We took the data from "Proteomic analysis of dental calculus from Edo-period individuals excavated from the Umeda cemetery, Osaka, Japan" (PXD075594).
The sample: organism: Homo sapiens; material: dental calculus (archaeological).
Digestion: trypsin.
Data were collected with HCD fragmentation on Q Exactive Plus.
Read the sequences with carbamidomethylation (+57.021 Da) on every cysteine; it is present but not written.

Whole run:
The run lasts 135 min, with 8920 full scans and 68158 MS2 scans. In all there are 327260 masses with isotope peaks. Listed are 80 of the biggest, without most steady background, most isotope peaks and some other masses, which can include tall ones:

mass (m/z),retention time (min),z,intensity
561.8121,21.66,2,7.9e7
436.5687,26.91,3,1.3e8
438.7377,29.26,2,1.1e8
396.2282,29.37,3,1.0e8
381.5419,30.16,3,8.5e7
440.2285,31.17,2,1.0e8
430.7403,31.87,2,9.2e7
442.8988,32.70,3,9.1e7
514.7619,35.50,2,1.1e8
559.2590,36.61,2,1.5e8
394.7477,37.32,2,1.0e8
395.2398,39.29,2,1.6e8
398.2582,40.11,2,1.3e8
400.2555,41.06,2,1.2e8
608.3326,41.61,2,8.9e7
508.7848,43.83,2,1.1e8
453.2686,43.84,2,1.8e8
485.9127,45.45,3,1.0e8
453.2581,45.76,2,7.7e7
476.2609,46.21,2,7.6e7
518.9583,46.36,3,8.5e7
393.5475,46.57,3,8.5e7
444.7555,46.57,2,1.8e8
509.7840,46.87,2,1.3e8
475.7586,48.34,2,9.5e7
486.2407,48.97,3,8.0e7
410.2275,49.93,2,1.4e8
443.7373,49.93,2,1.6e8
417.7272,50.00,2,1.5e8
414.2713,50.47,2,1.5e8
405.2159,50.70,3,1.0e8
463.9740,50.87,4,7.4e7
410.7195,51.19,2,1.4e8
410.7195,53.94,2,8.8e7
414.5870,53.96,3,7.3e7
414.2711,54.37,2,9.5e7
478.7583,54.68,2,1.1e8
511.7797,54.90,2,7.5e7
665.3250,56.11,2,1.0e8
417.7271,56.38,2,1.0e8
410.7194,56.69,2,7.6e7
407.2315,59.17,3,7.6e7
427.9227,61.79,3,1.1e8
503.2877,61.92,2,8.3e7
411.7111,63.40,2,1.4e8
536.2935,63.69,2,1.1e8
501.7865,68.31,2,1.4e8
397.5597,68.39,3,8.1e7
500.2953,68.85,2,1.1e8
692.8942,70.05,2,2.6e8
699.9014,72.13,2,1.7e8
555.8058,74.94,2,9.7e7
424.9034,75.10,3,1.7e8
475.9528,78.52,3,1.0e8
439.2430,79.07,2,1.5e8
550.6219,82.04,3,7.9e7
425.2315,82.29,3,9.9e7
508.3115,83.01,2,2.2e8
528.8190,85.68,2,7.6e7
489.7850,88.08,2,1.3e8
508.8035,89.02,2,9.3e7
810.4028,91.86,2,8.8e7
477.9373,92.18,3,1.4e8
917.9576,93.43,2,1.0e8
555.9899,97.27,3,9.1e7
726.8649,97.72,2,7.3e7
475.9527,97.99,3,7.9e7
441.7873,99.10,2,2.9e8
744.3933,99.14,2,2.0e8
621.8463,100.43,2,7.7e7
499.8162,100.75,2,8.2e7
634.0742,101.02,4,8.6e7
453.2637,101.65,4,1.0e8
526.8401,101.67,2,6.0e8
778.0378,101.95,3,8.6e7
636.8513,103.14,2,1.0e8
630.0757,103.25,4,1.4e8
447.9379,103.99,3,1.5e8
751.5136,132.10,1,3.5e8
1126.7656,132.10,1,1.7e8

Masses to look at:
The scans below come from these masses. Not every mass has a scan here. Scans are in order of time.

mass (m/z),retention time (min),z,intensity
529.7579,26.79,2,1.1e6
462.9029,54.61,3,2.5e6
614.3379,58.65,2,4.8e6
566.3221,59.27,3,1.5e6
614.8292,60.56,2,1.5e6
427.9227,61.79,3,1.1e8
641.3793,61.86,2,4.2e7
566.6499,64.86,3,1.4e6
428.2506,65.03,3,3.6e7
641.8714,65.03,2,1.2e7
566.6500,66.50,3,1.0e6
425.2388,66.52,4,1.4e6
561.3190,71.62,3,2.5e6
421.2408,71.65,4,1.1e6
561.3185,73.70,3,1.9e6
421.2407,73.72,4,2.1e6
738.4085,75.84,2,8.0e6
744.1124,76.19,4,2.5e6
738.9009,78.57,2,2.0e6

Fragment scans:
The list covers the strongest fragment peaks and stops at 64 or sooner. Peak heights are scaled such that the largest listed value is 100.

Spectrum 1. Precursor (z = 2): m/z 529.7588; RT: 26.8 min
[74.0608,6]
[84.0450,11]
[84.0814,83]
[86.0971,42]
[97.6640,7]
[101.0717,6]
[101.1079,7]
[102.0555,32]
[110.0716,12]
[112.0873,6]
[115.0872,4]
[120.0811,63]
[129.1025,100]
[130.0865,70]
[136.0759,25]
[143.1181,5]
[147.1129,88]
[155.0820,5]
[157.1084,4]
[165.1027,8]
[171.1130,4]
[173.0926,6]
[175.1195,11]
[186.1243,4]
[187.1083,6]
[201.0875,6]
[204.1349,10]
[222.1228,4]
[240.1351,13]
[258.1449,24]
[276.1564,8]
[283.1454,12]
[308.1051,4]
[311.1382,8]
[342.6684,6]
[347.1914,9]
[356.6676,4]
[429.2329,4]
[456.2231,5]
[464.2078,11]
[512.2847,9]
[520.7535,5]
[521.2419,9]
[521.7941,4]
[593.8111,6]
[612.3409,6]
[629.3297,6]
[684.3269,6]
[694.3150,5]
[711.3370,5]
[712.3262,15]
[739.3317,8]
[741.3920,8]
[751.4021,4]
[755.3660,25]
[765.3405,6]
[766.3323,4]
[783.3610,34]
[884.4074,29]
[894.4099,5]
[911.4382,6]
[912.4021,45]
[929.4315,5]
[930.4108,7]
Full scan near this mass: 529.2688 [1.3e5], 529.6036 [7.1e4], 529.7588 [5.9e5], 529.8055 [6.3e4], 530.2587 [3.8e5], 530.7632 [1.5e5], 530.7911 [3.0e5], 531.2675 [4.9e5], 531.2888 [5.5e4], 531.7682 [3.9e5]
Possible peptides:
#1 FCRFTAEK (confident, 99%)
What each peak is: 129.1025 = y1-H2O, 147.1129 = y1, 84.0814 = Imm-K-NH3, 130.0865 = y1-NH3, 120.0811 = Imm-F, 912.4021 = b7, 783.3610 = b6, 102.0555 = Imm-E, 884.4074 = a7, 755.3660 = a6, 258.1449 = y2-H2O, 712.3262 = b5, 464.2078 = b3, 84.0450 = Imm-E-H2O, 521.2419 = precursor-NH3²⁺, 347.1914 = y3, 276.1564 = y2, 101.1079 = Imm-K, 684.3269 = a5, 173.0926 = internal TA, 765.3405 = b6-H2O, 201.0875 = internal AE, 112.0873 = Imm-R-NH3, 911.4382 = y7, 74.0608 = Imm-T, 155.0820 = internal TA-H2O, 520.7535 = precursor-H2O²⁺, 694.3150 = b5-H2O, 456.2231 = y7²⁺, 356.6676 = b5²⁺, 766.3323 = b6-NH3, 751.4021 = y6, 308.1051 = b2

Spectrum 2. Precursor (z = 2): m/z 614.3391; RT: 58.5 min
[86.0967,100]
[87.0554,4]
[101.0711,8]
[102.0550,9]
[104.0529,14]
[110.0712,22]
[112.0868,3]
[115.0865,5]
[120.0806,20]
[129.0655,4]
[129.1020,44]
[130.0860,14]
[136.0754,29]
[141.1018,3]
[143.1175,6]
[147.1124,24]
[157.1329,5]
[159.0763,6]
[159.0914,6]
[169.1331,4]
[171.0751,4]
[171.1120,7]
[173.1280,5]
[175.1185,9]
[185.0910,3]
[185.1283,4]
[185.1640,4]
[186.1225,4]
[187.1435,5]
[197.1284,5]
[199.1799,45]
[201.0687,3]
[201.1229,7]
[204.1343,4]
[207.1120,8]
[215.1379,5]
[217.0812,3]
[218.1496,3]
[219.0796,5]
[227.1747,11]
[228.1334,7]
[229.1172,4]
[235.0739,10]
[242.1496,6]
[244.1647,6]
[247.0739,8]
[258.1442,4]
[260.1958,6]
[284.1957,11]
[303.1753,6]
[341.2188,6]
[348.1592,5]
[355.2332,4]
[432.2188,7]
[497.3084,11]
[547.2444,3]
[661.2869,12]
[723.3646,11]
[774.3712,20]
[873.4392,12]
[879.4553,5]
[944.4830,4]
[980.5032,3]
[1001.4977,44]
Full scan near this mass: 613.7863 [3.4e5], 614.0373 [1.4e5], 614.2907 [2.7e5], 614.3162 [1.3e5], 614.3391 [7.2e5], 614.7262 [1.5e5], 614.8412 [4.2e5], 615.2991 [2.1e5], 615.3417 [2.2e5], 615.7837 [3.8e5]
Possible peptides:
#1 IIGAVLNDEQR (confident, 99%)
What each peak is: 86.0967 = Imm-L/I, 199.1799 = a2, 1001.4977 = y9, 774.3712 = y6, 661.2869 = y5, 873.4392 = y7, 284.1957 = b3, 227.1747 = b2, 102.0550 = Imm-E, 175.1185 = y1, 101.0711 = Imm-Q, 432.2188 = y3, 228.1334 = internal LN, 171.1120 = internal IG, 303.1753 = y2, 143.1175 = internal IG-CO, 341.2188 = internal IGAV, 242.1496 = internal IGA, 944.4830 = y8, 355.2332 = b4, 129.0655 = internal GA, 87.0554 = Imm-N, 112.0868 = Imm-R-NH3, 547.2444 = y4

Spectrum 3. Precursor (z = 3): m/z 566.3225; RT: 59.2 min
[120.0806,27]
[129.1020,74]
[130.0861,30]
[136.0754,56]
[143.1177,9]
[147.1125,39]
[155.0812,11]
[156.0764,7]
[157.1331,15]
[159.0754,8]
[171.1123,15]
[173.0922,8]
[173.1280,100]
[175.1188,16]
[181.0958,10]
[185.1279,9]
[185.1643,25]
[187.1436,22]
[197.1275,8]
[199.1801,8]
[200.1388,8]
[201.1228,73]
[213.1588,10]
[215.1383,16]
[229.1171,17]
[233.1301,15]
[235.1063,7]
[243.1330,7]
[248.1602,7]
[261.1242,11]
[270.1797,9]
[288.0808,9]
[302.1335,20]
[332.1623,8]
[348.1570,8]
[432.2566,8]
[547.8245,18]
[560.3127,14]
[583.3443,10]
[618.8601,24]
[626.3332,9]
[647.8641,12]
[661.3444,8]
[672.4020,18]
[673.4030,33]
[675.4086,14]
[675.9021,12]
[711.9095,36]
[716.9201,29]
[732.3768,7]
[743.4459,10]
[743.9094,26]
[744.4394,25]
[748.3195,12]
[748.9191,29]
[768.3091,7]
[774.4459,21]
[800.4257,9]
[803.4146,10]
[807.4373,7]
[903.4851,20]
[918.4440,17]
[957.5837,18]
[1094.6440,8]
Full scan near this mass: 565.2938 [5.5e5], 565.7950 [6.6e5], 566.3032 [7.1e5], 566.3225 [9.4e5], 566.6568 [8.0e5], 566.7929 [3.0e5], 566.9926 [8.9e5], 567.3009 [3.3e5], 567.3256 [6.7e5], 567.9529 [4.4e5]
Possible peptides:
#1 TVM(+15.99)IAAHGNSLRAIVK (probable, 90%)
What each peak is: 173.1280 = a2, 129.1020 = y1-H2O, 201.1228 = b2, 147.1125 = y1, 130.0861 = y1-NH3, 748.9191 = y14²⁺, 716.9201 = y14-CH4SO²⁺, 618.8601 = y12²⁺, 547.8245 = y10²⁺, 957.5837 = y9, 560.3127 = precursor-H2O³⁺, 675.4086 = y13²⁺, 583.3443 = y11²⁺, 1094.6440 = y10, 661.3444 = b13-NH3²⁺, 332.1623 = internal M(+15.99)IA, 348.1570 = b3

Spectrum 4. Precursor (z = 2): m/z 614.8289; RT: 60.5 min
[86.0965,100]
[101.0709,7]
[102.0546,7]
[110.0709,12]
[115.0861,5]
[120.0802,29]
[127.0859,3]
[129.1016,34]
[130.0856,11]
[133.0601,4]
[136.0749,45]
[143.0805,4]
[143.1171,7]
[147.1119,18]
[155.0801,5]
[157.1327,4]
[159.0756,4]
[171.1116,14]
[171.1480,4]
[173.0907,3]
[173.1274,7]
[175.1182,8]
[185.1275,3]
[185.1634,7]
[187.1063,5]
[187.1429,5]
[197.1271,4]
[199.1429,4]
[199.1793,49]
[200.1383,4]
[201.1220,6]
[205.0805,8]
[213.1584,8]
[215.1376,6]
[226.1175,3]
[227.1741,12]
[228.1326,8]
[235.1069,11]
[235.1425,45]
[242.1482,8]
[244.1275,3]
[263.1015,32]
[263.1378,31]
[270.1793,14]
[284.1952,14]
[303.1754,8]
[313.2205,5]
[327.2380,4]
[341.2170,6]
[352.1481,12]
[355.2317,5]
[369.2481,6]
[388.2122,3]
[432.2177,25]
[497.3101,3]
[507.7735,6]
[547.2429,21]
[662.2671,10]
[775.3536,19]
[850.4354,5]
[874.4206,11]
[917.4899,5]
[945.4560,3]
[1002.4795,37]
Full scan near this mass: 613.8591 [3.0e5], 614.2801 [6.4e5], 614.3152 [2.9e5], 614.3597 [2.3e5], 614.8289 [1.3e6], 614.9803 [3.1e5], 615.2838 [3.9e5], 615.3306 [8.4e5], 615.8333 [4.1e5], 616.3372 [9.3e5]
Compared with scan 2, this peptide measures about 0.98 Da heavier. The peaks in common include that scan's b2, b3, b4, y1, y2, y3 and y4. Shifted by that mass: scan 2's y5 to 662.2671, y6 to 775.3536, y7 to 874.4206, y8 to 945.4560, y9 to 1002.4795.
Possible peptides:
#1 IIGAVLN(+0.98)DEQR (confident, 99%)
What each peak is: 86.0965 = Imm-L/I, 199.1793 = a2, 1002.4795 = y9, 432.2177 = y3, 547.2429 = y4, 775.3536 = y6, 284.1952 = b3, 227.1741 = b2, 874.4206 = y7, 662.2671 = y5, 175.1182 = y1, 242.1482 = internal IGA, 303.1754 = y2, 228.1326 = internal GAV, 102.0546 = Imm-E, 101.0709 = Imm-Q, 341.2170 = internal IGAV, 355.2317 = b4, 327.2380 = a4, 945.4560 = y8

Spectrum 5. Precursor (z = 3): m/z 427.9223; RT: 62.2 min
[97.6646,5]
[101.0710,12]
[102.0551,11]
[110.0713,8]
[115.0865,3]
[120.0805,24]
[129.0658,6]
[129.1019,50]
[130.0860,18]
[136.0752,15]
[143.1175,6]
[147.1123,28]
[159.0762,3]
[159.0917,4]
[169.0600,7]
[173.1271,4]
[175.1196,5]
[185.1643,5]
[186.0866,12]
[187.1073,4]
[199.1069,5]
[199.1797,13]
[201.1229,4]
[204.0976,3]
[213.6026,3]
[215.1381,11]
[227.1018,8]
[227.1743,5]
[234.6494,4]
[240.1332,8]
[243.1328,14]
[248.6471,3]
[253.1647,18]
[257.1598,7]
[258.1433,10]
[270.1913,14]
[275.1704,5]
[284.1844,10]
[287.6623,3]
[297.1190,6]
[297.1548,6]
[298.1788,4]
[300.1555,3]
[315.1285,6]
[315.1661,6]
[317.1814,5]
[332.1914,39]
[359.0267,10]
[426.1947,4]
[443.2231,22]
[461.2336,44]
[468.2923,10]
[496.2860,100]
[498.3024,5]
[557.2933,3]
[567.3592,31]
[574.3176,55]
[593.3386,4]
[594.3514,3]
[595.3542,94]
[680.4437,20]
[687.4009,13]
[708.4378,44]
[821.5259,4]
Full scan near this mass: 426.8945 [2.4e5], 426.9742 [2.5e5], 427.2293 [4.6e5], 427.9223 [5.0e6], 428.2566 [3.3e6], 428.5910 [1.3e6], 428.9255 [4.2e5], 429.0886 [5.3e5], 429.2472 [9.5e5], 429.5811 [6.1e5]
Possible peptides:
#1 LRPEVLLEGQK (confident, 99%)
What each peak is: 496.2860 = b4, 595.3542 = b5, 574.3176 = y5, 129.1019 = y1-H2O, 461.2336 = y4, 708.4378 = b6, 332.1914 = y3, 567.3592 = a5, 147.1123 = y1, 443.2231 = y4-H2O, 680.4437 = a6, 253.1647 = b2-NH3, 130.0860 = y1-NH3, 270.1913 = b2, 243.1328 = internal LE, 199.1797 = internal LL-CO, 687.4009 = y6, 186.0866 = internal GQ, 101.0710 = Imm-Q, 102.0551 = Imm-E, 215.1381 = internal LE-CO, 468.2923 = a4, 258.1433 = y2-NH3, 240.1332 = b4-NH3²⁺, 227.1018 = internal PE, 257.1598 = y2-H2O, 297.1190 = internal EGQ-H2O, 315.1661 = y3-NH3, 315.1285 = internal EGQ, 275.1704 = y2, 199.1069 = internal PE-CO, 227.1743 = internal LL, 175.1196 = b3-H2O²⁺, 821.5259 = b7, 298.1788 = b5²⁺, 248.6471 = b4²⁺, 557.2933 = y5-NH3, 300.1555 = internal LEG, 287.6623 = y5²⁺

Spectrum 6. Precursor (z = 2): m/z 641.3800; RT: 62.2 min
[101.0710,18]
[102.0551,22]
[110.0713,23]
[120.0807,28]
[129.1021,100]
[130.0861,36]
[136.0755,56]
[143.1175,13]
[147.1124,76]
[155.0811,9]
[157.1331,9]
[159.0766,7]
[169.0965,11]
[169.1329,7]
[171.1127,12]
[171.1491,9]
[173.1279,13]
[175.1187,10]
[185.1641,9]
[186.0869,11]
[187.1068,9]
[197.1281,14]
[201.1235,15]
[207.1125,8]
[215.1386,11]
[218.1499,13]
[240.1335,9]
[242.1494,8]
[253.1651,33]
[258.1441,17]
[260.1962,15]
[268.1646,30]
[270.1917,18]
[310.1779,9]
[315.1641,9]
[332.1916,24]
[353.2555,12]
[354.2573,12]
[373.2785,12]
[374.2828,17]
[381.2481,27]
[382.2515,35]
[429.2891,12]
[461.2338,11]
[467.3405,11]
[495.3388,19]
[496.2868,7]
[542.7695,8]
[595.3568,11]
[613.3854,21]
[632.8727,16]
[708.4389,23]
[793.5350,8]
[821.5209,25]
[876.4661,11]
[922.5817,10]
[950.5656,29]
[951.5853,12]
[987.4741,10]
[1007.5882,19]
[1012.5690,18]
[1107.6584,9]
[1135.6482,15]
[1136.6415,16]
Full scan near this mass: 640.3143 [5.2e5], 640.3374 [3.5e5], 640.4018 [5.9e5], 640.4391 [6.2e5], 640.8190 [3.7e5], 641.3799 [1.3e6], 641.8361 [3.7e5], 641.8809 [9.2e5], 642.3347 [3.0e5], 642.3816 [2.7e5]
The same neutral mass as scan 5, at another charge and at about the same time. Recurring here: scan 5's b2, b4, b5, b6, b7, y1, y3 and y4.
Possible peptides:
#1 LRPEVLLEGQK (confident, 99%)
What each peak is: 129.1021 = y1-H2O, 147.1124 = y1, 130.0861 = y1-NH3, 253.1651 = b2-NH3, 950.5656 = b8, 821.5209 = b7, 332.1916 = y3, 708.4389 = b6, 102.0551 = Imm-E, 1007.5882 = b9, 270.1917 = b2, 1012.5690 = y9, 101.0710 = Imm-Q, 258.1441 = y2-NH3, 632.8727 = precursor-NH3²⁺, 1136.6415 = b10+i, 1135.6482 = b10, 595.3568 = b5, 461.2338 = y4, 315.1641 = y3-NH3, 496.2868 = b4

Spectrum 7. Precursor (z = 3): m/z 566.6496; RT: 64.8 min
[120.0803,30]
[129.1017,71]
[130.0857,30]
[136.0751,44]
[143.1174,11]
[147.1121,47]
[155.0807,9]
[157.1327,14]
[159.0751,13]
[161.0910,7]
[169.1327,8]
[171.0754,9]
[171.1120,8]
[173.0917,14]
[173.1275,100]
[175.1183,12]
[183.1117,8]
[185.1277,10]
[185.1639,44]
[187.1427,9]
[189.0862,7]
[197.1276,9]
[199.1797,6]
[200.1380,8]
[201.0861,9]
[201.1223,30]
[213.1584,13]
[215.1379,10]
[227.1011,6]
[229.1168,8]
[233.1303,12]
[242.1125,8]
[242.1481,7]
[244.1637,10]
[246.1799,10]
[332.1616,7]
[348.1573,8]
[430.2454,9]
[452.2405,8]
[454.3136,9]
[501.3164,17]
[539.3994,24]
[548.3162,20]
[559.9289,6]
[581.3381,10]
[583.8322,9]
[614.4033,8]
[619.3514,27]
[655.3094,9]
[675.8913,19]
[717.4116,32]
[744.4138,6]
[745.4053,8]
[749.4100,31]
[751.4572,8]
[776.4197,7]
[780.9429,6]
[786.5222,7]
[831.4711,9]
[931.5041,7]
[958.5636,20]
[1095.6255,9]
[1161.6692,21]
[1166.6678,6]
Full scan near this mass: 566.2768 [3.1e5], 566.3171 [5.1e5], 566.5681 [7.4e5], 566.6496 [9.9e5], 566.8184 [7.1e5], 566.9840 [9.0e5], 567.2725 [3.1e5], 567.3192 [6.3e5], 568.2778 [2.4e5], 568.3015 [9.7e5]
Relative to scan 3, this peptide measures about 0.98 Da heavier. Shared peaks include that scan's b2, b3 and y1. Moved by the same mass, divided by the ion's charge: scan 3's y9 to 958.5636, y10 to 1095.6255, y10²⁺ to 548.3162, y11²⁺ to 583.8322, y12²⁺ to 619.3514.
Possible peptides:
#1 TVM(+15.99)IAAHGN(+0.98)SLRAIVK (probable, 95%)
What each peak is: 173.1275 = a2, 129.1017 = y1-H2O, 147.1121 = y1, 717.4116 = y14-CH4SO²⁺, 749.4100 = y14²⁺, 201.1223 = b2, 130.0857 = y1-NH3, 619.3514 = y12²⁺, 958.5636 = y9, 548.3162 = y10²⁺, 675.8913 = y13²⁺, 246.1799 = y2, 1095.6255 = y10, 583.8322 = y11²⁺, 454.3136 = internal LRAI, 348.1573 = b3, 183.1117 = b2-H2O, 776.4197 = b15²⁺, 786.5222 = y7, 332.1616 = internal M(+15.99)IA, 1166.6678 = y11

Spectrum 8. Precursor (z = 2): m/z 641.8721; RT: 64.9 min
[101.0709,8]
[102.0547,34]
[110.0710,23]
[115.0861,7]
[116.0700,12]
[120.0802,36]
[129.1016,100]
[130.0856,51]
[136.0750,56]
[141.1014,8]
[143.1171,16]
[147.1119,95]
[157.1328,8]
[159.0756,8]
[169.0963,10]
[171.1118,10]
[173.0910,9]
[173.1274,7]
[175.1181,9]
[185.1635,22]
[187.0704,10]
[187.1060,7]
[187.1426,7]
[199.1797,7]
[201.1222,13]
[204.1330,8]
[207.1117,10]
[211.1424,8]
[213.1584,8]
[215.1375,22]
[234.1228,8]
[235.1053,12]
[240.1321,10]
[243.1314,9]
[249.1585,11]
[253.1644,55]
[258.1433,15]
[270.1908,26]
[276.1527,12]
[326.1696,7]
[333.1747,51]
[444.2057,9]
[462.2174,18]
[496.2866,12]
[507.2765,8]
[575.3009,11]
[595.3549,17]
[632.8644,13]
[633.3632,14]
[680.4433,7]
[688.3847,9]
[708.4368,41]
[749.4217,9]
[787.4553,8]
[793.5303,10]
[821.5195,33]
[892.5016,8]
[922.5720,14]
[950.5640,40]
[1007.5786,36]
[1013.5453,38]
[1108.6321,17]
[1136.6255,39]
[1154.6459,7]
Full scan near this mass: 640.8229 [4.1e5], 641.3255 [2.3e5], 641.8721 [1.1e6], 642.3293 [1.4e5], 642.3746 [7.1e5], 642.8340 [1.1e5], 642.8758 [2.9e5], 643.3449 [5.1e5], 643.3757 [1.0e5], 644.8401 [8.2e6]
Against scan 6, this peptide measures about 0.98 Da heavier. The peaks in common include that scan's b2, b4, b5, b6, b7, b8, b9 and y1. Shifted by that mass: that scan's b10 to 1136.6255, y3 to 333.1747, y4 to 462.2174, y9 to 1013.5453.
Possible peptides:
#1 LRPEVLLEGQ(+0.98)K (confident, 99%)
What each peak is: 129.1016 = y1-H2O, 147.1119 = y1, 253.1644 = b2-NH3, 333.1747 = y3, 130.0856 = y1-NH3, 708.4368 = b6, 950.5640 = b8, 1136.6255 = b10, 1013.5453 = y9, 1007.5786 = b9, 102.0547 = Imm-E, 821.5195 = b7, 270.1908 = b2, 185.1635 = internal VL-CO, 215.1375 = internal LE-CO, 462.2174 = y4, 1108.6321 = a10, 595.3549 = b5, 258.1433 = y2-H2O, 633.3632 = precursor-H2O²⁺+i, 922.5720 = a8, 632.8644 = precursor-H2O²⁺, 496.2866 = b4, 276.1527 = y2, 575.3009 = y5, 187.0704 = internal EG, 793.5303 = a7, 444.2057 = y4-H2O, 688.3847 = y6, 243.1314 = internal LE, 213.1584 = internal VL, 507.2765 = y9²⁺, 159.0756 = internal EG-CO, 787.4553 = y7, 326.1696 = internal PEV, 680.4433 = a6

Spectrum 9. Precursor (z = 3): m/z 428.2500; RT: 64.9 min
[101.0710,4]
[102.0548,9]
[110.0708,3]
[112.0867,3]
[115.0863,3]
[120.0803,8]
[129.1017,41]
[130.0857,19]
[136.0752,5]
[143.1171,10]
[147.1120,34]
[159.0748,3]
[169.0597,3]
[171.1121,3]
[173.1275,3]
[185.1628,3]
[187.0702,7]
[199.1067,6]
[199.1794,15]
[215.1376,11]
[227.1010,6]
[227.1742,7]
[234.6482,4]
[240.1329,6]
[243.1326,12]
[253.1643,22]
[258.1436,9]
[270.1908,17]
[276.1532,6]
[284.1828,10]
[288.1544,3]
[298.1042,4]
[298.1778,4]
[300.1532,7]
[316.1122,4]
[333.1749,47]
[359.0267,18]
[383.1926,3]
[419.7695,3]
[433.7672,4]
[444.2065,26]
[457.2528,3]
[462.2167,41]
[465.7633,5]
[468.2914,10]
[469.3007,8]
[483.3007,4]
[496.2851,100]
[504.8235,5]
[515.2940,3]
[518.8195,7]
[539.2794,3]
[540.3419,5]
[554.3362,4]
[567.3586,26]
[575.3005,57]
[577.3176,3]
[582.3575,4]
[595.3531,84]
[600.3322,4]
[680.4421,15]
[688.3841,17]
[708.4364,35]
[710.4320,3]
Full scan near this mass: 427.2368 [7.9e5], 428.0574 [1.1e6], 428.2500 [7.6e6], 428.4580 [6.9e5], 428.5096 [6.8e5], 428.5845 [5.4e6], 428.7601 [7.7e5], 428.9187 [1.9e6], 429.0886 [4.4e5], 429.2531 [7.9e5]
Same neutral mass as scan 8, in a different charge state and at about the same time. Shared peaks include scan 8's b5, b6, y1, y2, y3, y4, y5 and y6.
Possible peptides:
#1 LRPEVLLEGQ(+0.98)K (confident, 99%)
What each peak is: 496.2851 = b4, 595.3531 = b5, 575.3005 = y5, 333.1749 = y3, 462.2167 = y4, 129.1017 = y1-H2O, 708.4364 = b6, 147.1120 = y1, 444.2065 = y4-H2O, 567.3586 = a5, 253.1643 = b2-NH3, 130.0857 = y1-NH3, 270.1908 = b2, 688.3841 = y6, 680.4421 = a6, 199.1794 = internal LL-CO, 243.1326 = internal LE, 215.1376 = internal LE-CO, 468.2914 = a4, 258.1436 = y2-H2O, 102.0548 = Imm-E, 187.0702 = internal EG, 300.1532 = internal LEG, 227.1742 = internal LL, 227.1010 = internal PE, 240.1329 = b4-NH3²⁺, 276.1532 = y2, 199.1067 = internal PE-CO, 298.1778 = b5²⁺, 298.1042 = internal EGQ(+0.98)-H2O, 316.1122 = internal EGQ(+0.98), 169.0597 = internal EG-H2O, 112.0867 = Imm-R-NH3, 159.0748 = internal EG-CO, 288.1544 = y5²⁺

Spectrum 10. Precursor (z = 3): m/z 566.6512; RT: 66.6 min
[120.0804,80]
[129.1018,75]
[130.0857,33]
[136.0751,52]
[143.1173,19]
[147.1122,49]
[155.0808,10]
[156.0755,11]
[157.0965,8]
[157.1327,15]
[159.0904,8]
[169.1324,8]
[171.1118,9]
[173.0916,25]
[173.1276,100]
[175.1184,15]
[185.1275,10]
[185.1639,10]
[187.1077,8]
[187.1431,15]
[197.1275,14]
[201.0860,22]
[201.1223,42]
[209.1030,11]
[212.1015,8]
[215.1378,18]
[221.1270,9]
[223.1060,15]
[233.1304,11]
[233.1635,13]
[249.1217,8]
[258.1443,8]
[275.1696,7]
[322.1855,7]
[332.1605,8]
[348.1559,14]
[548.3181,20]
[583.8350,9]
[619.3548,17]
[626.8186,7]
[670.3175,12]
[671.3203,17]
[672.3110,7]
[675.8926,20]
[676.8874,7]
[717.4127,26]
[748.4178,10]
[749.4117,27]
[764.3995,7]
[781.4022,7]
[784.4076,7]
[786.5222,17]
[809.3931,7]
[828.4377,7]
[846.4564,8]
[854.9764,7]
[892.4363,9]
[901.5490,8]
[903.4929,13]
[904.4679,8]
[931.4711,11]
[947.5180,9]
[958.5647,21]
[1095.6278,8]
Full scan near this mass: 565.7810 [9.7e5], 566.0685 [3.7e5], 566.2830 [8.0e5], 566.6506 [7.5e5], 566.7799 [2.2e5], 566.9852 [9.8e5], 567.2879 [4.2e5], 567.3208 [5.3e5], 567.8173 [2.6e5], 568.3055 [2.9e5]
Same precursor as scan 7, but 2 min later. Recurring here: that scan's y7, y9, y10, y10²⁺, y11²⁺, y12²⁺, y13²⁺ and y14²⁺.
Possible peptides:
#1 TVM(+15.99)IAAHGN(+0.98)SLRAIVK (confident, 98%)
What each peak is: 173.1276 = a2, 129.1018 = y1-H2O, 147.1122 = y1, 201.1223 = b2, 130.0857 = y1-NH3, 749.4117 = y14²⁺, 717.4127 = y14-CH4SO²⁺, 958.5647 = y9, 548.3181 = y10²⁺, 675.8926 = y13²⁺, 619.3548 = y12²⁺, 786.5222 = y7, 348.1559 = b3, 583.8350 = y11²⁺, 901.5490 = y8, 1095.6278 = y10, 332.1605 = internal M(+15.99)IA

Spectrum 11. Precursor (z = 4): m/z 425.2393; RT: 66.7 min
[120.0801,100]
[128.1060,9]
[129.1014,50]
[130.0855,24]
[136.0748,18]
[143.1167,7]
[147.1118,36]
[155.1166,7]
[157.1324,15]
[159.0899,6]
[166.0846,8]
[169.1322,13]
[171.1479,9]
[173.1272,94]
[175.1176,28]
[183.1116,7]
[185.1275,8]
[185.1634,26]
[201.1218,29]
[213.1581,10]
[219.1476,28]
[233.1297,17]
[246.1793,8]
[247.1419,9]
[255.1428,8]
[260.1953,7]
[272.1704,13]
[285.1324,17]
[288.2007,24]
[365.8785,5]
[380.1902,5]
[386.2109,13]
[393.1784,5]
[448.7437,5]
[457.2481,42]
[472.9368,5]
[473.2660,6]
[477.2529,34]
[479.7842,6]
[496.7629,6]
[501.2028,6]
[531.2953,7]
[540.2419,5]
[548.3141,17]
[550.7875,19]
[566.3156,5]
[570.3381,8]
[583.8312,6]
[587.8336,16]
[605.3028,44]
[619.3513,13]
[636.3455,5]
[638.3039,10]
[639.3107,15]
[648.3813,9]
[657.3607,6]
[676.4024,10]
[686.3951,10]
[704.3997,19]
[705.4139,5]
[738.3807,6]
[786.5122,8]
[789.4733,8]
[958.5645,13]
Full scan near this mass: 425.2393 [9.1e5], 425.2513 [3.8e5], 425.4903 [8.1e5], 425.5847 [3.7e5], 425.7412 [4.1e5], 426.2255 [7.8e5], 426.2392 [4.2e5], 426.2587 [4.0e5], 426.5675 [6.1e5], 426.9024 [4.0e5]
The same neutral mass as scan 7, at another charge, but 2 min later. The peaks in common include scan 7's b2, y1, y2, y7, y9, y10²⁺, y11²⁺ and y12²⁺.
Possible peptides:
#1 TVM(+15.99)IAAHGN(+0.98)SLRAIVK (probable, 95%)
What each peak is: 173.1272 = a2, 129.1014 = y1-H2O, 147.1118 = y1, 201.1218 = b2, 130.0855 = y1-NH3, 548.3141 = y10²⁺, 619.3513 = y12²⁺, 958.5645 = y9, 246.1793 = y2, 786.5122 = y7, 183.1116 = b2-H2O, 479.7842 = y9²⁺, 583.8312 = y11²⁺, 365.8785 = y10³⁺

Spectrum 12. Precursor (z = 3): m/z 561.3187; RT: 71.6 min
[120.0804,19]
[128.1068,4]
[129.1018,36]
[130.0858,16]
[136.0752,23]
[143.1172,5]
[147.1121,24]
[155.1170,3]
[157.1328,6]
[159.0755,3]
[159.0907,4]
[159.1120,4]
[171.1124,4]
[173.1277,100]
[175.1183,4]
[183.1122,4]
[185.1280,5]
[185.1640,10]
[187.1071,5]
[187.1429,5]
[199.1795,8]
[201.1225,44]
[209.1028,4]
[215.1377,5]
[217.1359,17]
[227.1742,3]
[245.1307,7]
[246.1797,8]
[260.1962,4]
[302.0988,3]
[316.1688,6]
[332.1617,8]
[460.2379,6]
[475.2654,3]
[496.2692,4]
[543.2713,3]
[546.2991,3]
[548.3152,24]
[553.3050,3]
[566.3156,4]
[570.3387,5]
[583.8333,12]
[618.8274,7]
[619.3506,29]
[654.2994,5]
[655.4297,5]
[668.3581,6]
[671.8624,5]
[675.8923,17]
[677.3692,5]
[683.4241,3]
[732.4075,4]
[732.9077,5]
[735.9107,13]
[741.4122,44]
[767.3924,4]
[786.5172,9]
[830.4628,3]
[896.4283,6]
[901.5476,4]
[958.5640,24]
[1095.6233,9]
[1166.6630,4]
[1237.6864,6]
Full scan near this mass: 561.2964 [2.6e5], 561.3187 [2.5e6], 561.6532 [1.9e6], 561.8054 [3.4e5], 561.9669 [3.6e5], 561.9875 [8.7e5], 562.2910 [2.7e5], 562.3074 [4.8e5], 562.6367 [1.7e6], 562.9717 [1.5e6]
Relative to scan 7, this peptide measures about 15.99 Da lighter. The peaks in common include that scan's y7, y9, y10, y10²⁺, y11, y11²⁺, y12²⁺ and y13²⁺. Moved by the same mass, divided by the ion's charge: scan 7's b3 to 332.1617, y14²⁺ to 741.4122.
Possible peptides:
#1 TVMIAAHGN(+0.98)SLRAIVK (confident, 99%)
What each peak is: 173.1277 = a2, 741.4122 = y14²⁺, 201.1225 = b2, 129.1018 = y1-H2O, 619.3506 = y12²⁺, 958.5640 = y9, 548.3152 = y10²⁺, 147.1121 = y1, 217.1359 = internal MI-CO, 675.8923 = y13²⁺, 130.0858 = y1-NH3, 583.8333 = y11²⁺, 1095.6233 = y10, 786.5172 = y7, 246.1797 = y2, 332.1617 = b3, 245.1307 = internal MI, 896.4283 = b9, 1237.6864 = y12, 157.1328 = internal IA-CO, 316.1688 = internal MIA, 732.9077 = y14-NH3²⁺, 185.1280 = internal IA, 732.4075 = y14-H2O²⁺, 209.1028 = internal AH, 901.5476 = y8, 1166.6630 = y11, 183.1122 = b2-H2O

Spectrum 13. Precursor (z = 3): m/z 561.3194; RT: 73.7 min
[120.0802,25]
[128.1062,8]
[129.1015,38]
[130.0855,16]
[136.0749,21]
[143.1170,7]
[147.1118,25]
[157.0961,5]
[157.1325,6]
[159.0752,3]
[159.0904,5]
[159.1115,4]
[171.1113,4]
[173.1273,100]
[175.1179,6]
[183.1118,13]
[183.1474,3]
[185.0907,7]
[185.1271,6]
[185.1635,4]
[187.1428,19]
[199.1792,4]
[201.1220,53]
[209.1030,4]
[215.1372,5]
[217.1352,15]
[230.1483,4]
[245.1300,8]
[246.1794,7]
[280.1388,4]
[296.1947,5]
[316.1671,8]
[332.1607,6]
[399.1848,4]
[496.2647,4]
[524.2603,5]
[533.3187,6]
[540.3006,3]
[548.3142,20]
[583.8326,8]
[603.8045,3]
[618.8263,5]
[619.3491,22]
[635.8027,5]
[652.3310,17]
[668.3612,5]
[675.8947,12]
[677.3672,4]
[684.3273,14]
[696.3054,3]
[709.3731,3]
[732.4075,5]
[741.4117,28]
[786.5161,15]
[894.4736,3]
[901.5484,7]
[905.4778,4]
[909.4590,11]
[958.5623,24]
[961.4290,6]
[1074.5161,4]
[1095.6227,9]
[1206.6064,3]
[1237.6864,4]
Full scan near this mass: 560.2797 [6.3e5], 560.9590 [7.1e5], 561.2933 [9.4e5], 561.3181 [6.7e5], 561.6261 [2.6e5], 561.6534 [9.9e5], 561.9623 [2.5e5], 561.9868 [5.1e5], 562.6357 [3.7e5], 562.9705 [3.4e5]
The same precursor as scan 12, but 2 min later. The peaks in common include that scan's y9, y10, y10²⁺, y11²⁺, y12, y12²⁺, y13²⁺ and y14²⁺.
Possible peptides:
#1 TVMIAAHGN(+0.98)SLRAIVK (confident, 99%)
What each peak is: 173.1273 = a2, 201.1220 = b2, 129.1015 = y1-H2O, 741.4117 = y14²⁺, 147.1118 = y1, 958.5623 = y9, 619.3491 = y12²⁺, 548.3142 = y10²⁺, 130.0855 = y1-NH3, 217.1352 = internal MI-CO, 786.5161 = y7, 183.1118 = b2-H2O, 675.8947 = y13²⁺, 1095.6227 = y10, 583.8326 = y11²⁺, 316.1671 = internal MIA, 245.1300 = internal MI, 246.1794 = y2, 901.5484 = y8, 157.1325 = internal IA-CO, 332.1607 = b3, 185.1271 = internal IA, 732.4075 = y14-H2O²⁺, 1237.6864 = y12, 209.1030 = internal AH, 280.1388 = internal AAH

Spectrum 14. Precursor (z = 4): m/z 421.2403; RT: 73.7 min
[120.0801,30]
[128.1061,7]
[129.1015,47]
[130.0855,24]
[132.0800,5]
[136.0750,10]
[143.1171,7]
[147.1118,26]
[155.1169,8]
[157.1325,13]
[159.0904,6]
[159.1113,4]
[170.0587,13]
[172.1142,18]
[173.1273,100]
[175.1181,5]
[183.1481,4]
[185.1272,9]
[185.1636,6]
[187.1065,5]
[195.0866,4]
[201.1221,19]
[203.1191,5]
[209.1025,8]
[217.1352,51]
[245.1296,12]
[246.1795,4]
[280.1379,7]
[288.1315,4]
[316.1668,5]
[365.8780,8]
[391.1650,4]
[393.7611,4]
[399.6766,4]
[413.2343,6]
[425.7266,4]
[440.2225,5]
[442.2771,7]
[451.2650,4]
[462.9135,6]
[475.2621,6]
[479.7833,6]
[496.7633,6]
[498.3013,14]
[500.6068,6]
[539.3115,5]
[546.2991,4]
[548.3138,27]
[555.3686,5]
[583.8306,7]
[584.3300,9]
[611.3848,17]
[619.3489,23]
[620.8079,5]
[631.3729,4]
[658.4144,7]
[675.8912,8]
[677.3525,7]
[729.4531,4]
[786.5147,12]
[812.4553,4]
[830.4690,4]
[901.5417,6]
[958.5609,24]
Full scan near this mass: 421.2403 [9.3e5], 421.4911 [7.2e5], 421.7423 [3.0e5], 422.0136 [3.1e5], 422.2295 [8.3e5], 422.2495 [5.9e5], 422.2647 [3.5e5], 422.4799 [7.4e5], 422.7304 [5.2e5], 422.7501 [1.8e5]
Same neutral mass as scan 12, at another charge, but 2 min later. The peaks in common include that scan's y2, y7, y8, y9, y10²⁺, y11²⁺, y12²⁺ and y13²⁺.
Possible peptides:
#1 TVMIAAHGN(+0.98)SLRAIVK (confident, 99%)
What each peak is: 173.1273 = a2, 217.1352 = internal MI-CO, 129.1015 = y1-H2O, 548.3138 = y10²⁺, 147.1118 = y1, 130.0855 = y1-NH3, 958.5609 = y9, 619.3489 = y12²⁺, 201.1221 = b2, 157.1325 = internal IA-CO, 786.5147 = y7, 245.1296 = internal MI, 185.1272 = internal IA, 584.3300 = y11²⁺+i, 209.1025 = internal AH, 365.8780 = y10³⁺, 675.8912 = y13²⁺, 280.1379 = internal AAH, 583.8306 = y11²⁺, 901.5417 = y8, 413.2343 = y12³⁺, 479.7833 = y9²⁺, 316.1668 = internal MIA, 539.3115 = y10-H2O²⁺, 195.0866 = internal HG, 393.7611 = y7²⁺, 246.1795 = y2

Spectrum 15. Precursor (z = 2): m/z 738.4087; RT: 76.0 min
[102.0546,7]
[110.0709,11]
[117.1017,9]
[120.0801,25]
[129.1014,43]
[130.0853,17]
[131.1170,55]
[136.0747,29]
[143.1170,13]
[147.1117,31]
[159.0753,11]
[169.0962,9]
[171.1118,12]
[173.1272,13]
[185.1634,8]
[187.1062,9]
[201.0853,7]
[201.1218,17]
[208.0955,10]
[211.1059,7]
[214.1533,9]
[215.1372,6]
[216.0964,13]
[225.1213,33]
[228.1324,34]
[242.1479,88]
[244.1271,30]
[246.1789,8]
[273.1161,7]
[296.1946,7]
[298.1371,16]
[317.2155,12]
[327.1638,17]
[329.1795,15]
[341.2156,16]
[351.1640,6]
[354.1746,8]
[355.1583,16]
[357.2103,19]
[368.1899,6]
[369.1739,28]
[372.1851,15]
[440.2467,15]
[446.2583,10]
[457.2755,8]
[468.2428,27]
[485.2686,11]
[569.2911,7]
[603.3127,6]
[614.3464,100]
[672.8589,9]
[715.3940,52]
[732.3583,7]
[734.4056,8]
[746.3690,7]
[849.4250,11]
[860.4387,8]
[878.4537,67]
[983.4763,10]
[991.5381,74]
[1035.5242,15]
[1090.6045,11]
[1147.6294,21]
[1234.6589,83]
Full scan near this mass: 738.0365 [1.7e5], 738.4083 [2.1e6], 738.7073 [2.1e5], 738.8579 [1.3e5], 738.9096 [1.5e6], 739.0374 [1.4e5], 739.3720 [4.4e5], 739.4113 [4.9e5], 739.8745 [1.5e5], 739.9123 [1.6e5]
Possible peptides:
#1 IQSGVLYTPAEAVK (confident, 99%)
What each peak is: 614.3464 = y6, 242.1479 = b2, 1234.6589 = y12, 991.5381 = y9, 878.4537 = y8, 715.3940 = y7, 129.1014 = y1-H2O, 225.1213 = b2-NH3, 147.1117 = y1, 244.1271 = internal SGV, 136.0747 = Imm-Y, 369.1739 = b4-NH3, 468.2428 = b5-NH3, 1147.6294 = y11, 357.2103 = internal SGVL, 130.0853 = y1-NH3, 298.1371 = internal PAE, 372.1851 = internal QSGV, 329.1795 = b3, 216.0964 = internal QS, 143.1170 = internal AV-CO, 317.2155 = y3, 171.1118 = internal AV, 1090.6045 = y10, 485.2686 = b5, 446.2583 = y4, 169.0962 = internal PA, 672.8589 = y13-H2O²⁺, 214.1533 = a2, 457.2755 = a5, 246.1789 = y2, 860.4387 = y8-H2O, 201.0853 = internal AE, 273.1161 = internal QSG, 102.0546 = Imm-E, 368.1899 = b4-H2O

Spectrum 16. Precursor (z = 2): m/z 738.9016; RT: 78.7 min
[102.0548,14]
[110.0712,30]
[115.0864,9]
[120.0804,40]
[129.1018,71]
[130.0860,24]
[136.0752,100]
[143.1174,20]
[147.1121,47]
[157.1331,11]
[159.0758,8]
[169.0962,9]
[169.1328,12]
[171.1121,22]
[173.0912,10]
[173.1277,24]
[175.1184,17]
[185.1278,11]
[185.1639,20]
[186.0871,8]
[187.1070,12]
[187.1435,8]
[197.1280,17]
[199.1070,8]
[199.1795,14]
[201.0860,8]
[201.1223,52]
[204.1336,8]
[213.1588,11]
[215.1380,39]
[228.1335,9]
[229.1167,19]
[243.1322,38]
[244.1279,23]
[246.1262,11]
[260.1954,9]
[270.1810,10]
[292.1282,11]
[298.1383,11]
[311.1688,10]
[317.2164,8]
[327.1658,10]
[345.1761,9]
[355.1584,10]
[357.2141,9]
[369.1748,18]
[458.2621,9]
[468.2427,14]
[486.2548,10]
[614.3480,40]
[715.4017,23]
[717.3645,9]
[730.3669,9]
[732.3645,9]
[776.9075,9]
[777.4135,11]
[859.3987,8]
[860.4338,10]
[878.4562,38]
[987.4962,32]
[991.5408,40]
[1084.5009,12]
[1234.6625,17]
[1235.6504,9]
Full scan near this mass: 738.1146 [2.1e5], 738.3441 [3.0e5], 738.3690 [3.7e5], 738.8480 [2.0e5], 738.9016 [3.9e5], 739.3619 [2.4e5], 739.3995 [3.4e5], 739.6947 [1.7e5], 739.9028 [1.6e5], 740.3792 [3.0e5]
Against scan 15, this peptide measures about 0.99 Da heavier. Recurring here: scan 15's y1, y3, y6, y7, y8, y9 and y12. Moved by the same mass: scan 15's b2 to 243.1322, b5 to 486.2548.
Possible peptides:
#1 IQ(+0.98)SGVLYTPAEAVK (confident, 99%)
What each peak is: 136.0752 = Imm-Y, 129.1018 = y1-H2O, 147.1121 = y1, 614.3480 = y6, 991.5408 = y9, 215.1380 = a2, 243.1322 = b2, 878.4562 = y8, 130.0860 = y1-NH3, 715.4017 = y7, 244.1279 = internal SGV, 369.1748 = b4-H2O, 1234.6625 = y12, 102.0548 = Imm-E, 468.2427 = b5-H2O, 298.1383 = internal PAE, 486.2548 = b5, 270.1810 = internal GVL, 357.2141 = internal SGVL, 458.2621 = a5, 317.2164 = y3

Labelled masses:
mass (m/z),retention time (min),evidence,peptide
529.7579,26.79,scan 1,FCRFTAEK
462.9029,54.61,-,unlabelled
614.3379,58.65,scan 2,IIGAVLNDEQR
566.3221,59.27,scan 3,TVM(+15.99)IAAHGNSLRAIVK
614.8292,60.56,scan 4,IIGAVLN(+0.98)DEQR
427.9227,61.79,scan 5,LRPEVLLEGQK
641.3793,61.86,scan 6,LRPEVLLEGQK
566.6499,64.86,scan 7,TVM(+15.99)IAAHGN(+0.98)SLRAIVK
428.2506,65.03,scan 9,LRPEVLLEGQ(+0.98)K
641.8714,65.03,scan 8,LRPEVLLEGQ(+0.98)K
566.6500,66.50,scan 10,TVM(+15.99)IAAHGN(+0.98)SLRAIVK
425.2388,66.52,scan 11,TVM(+15.99)IAAHGN(+0.98)SLRAIVK
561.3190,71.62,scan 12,TVMIAAHGN(+0.98)SLRAIVK
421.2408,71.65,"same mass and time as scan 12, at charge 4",TVMIAAHGN(+0.98)SLRAIVK
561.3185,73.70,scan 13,TVMIAAHGN(+0.98)SLRAIVK
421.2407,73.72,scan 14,TVMIAAHGN(+0.98)SLRAIVK
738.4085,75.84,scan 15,IQSGVLYTPAEAVK
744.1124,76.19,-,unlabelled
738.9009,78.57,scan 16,IQ(+0.98)SGVLYTPAEAVK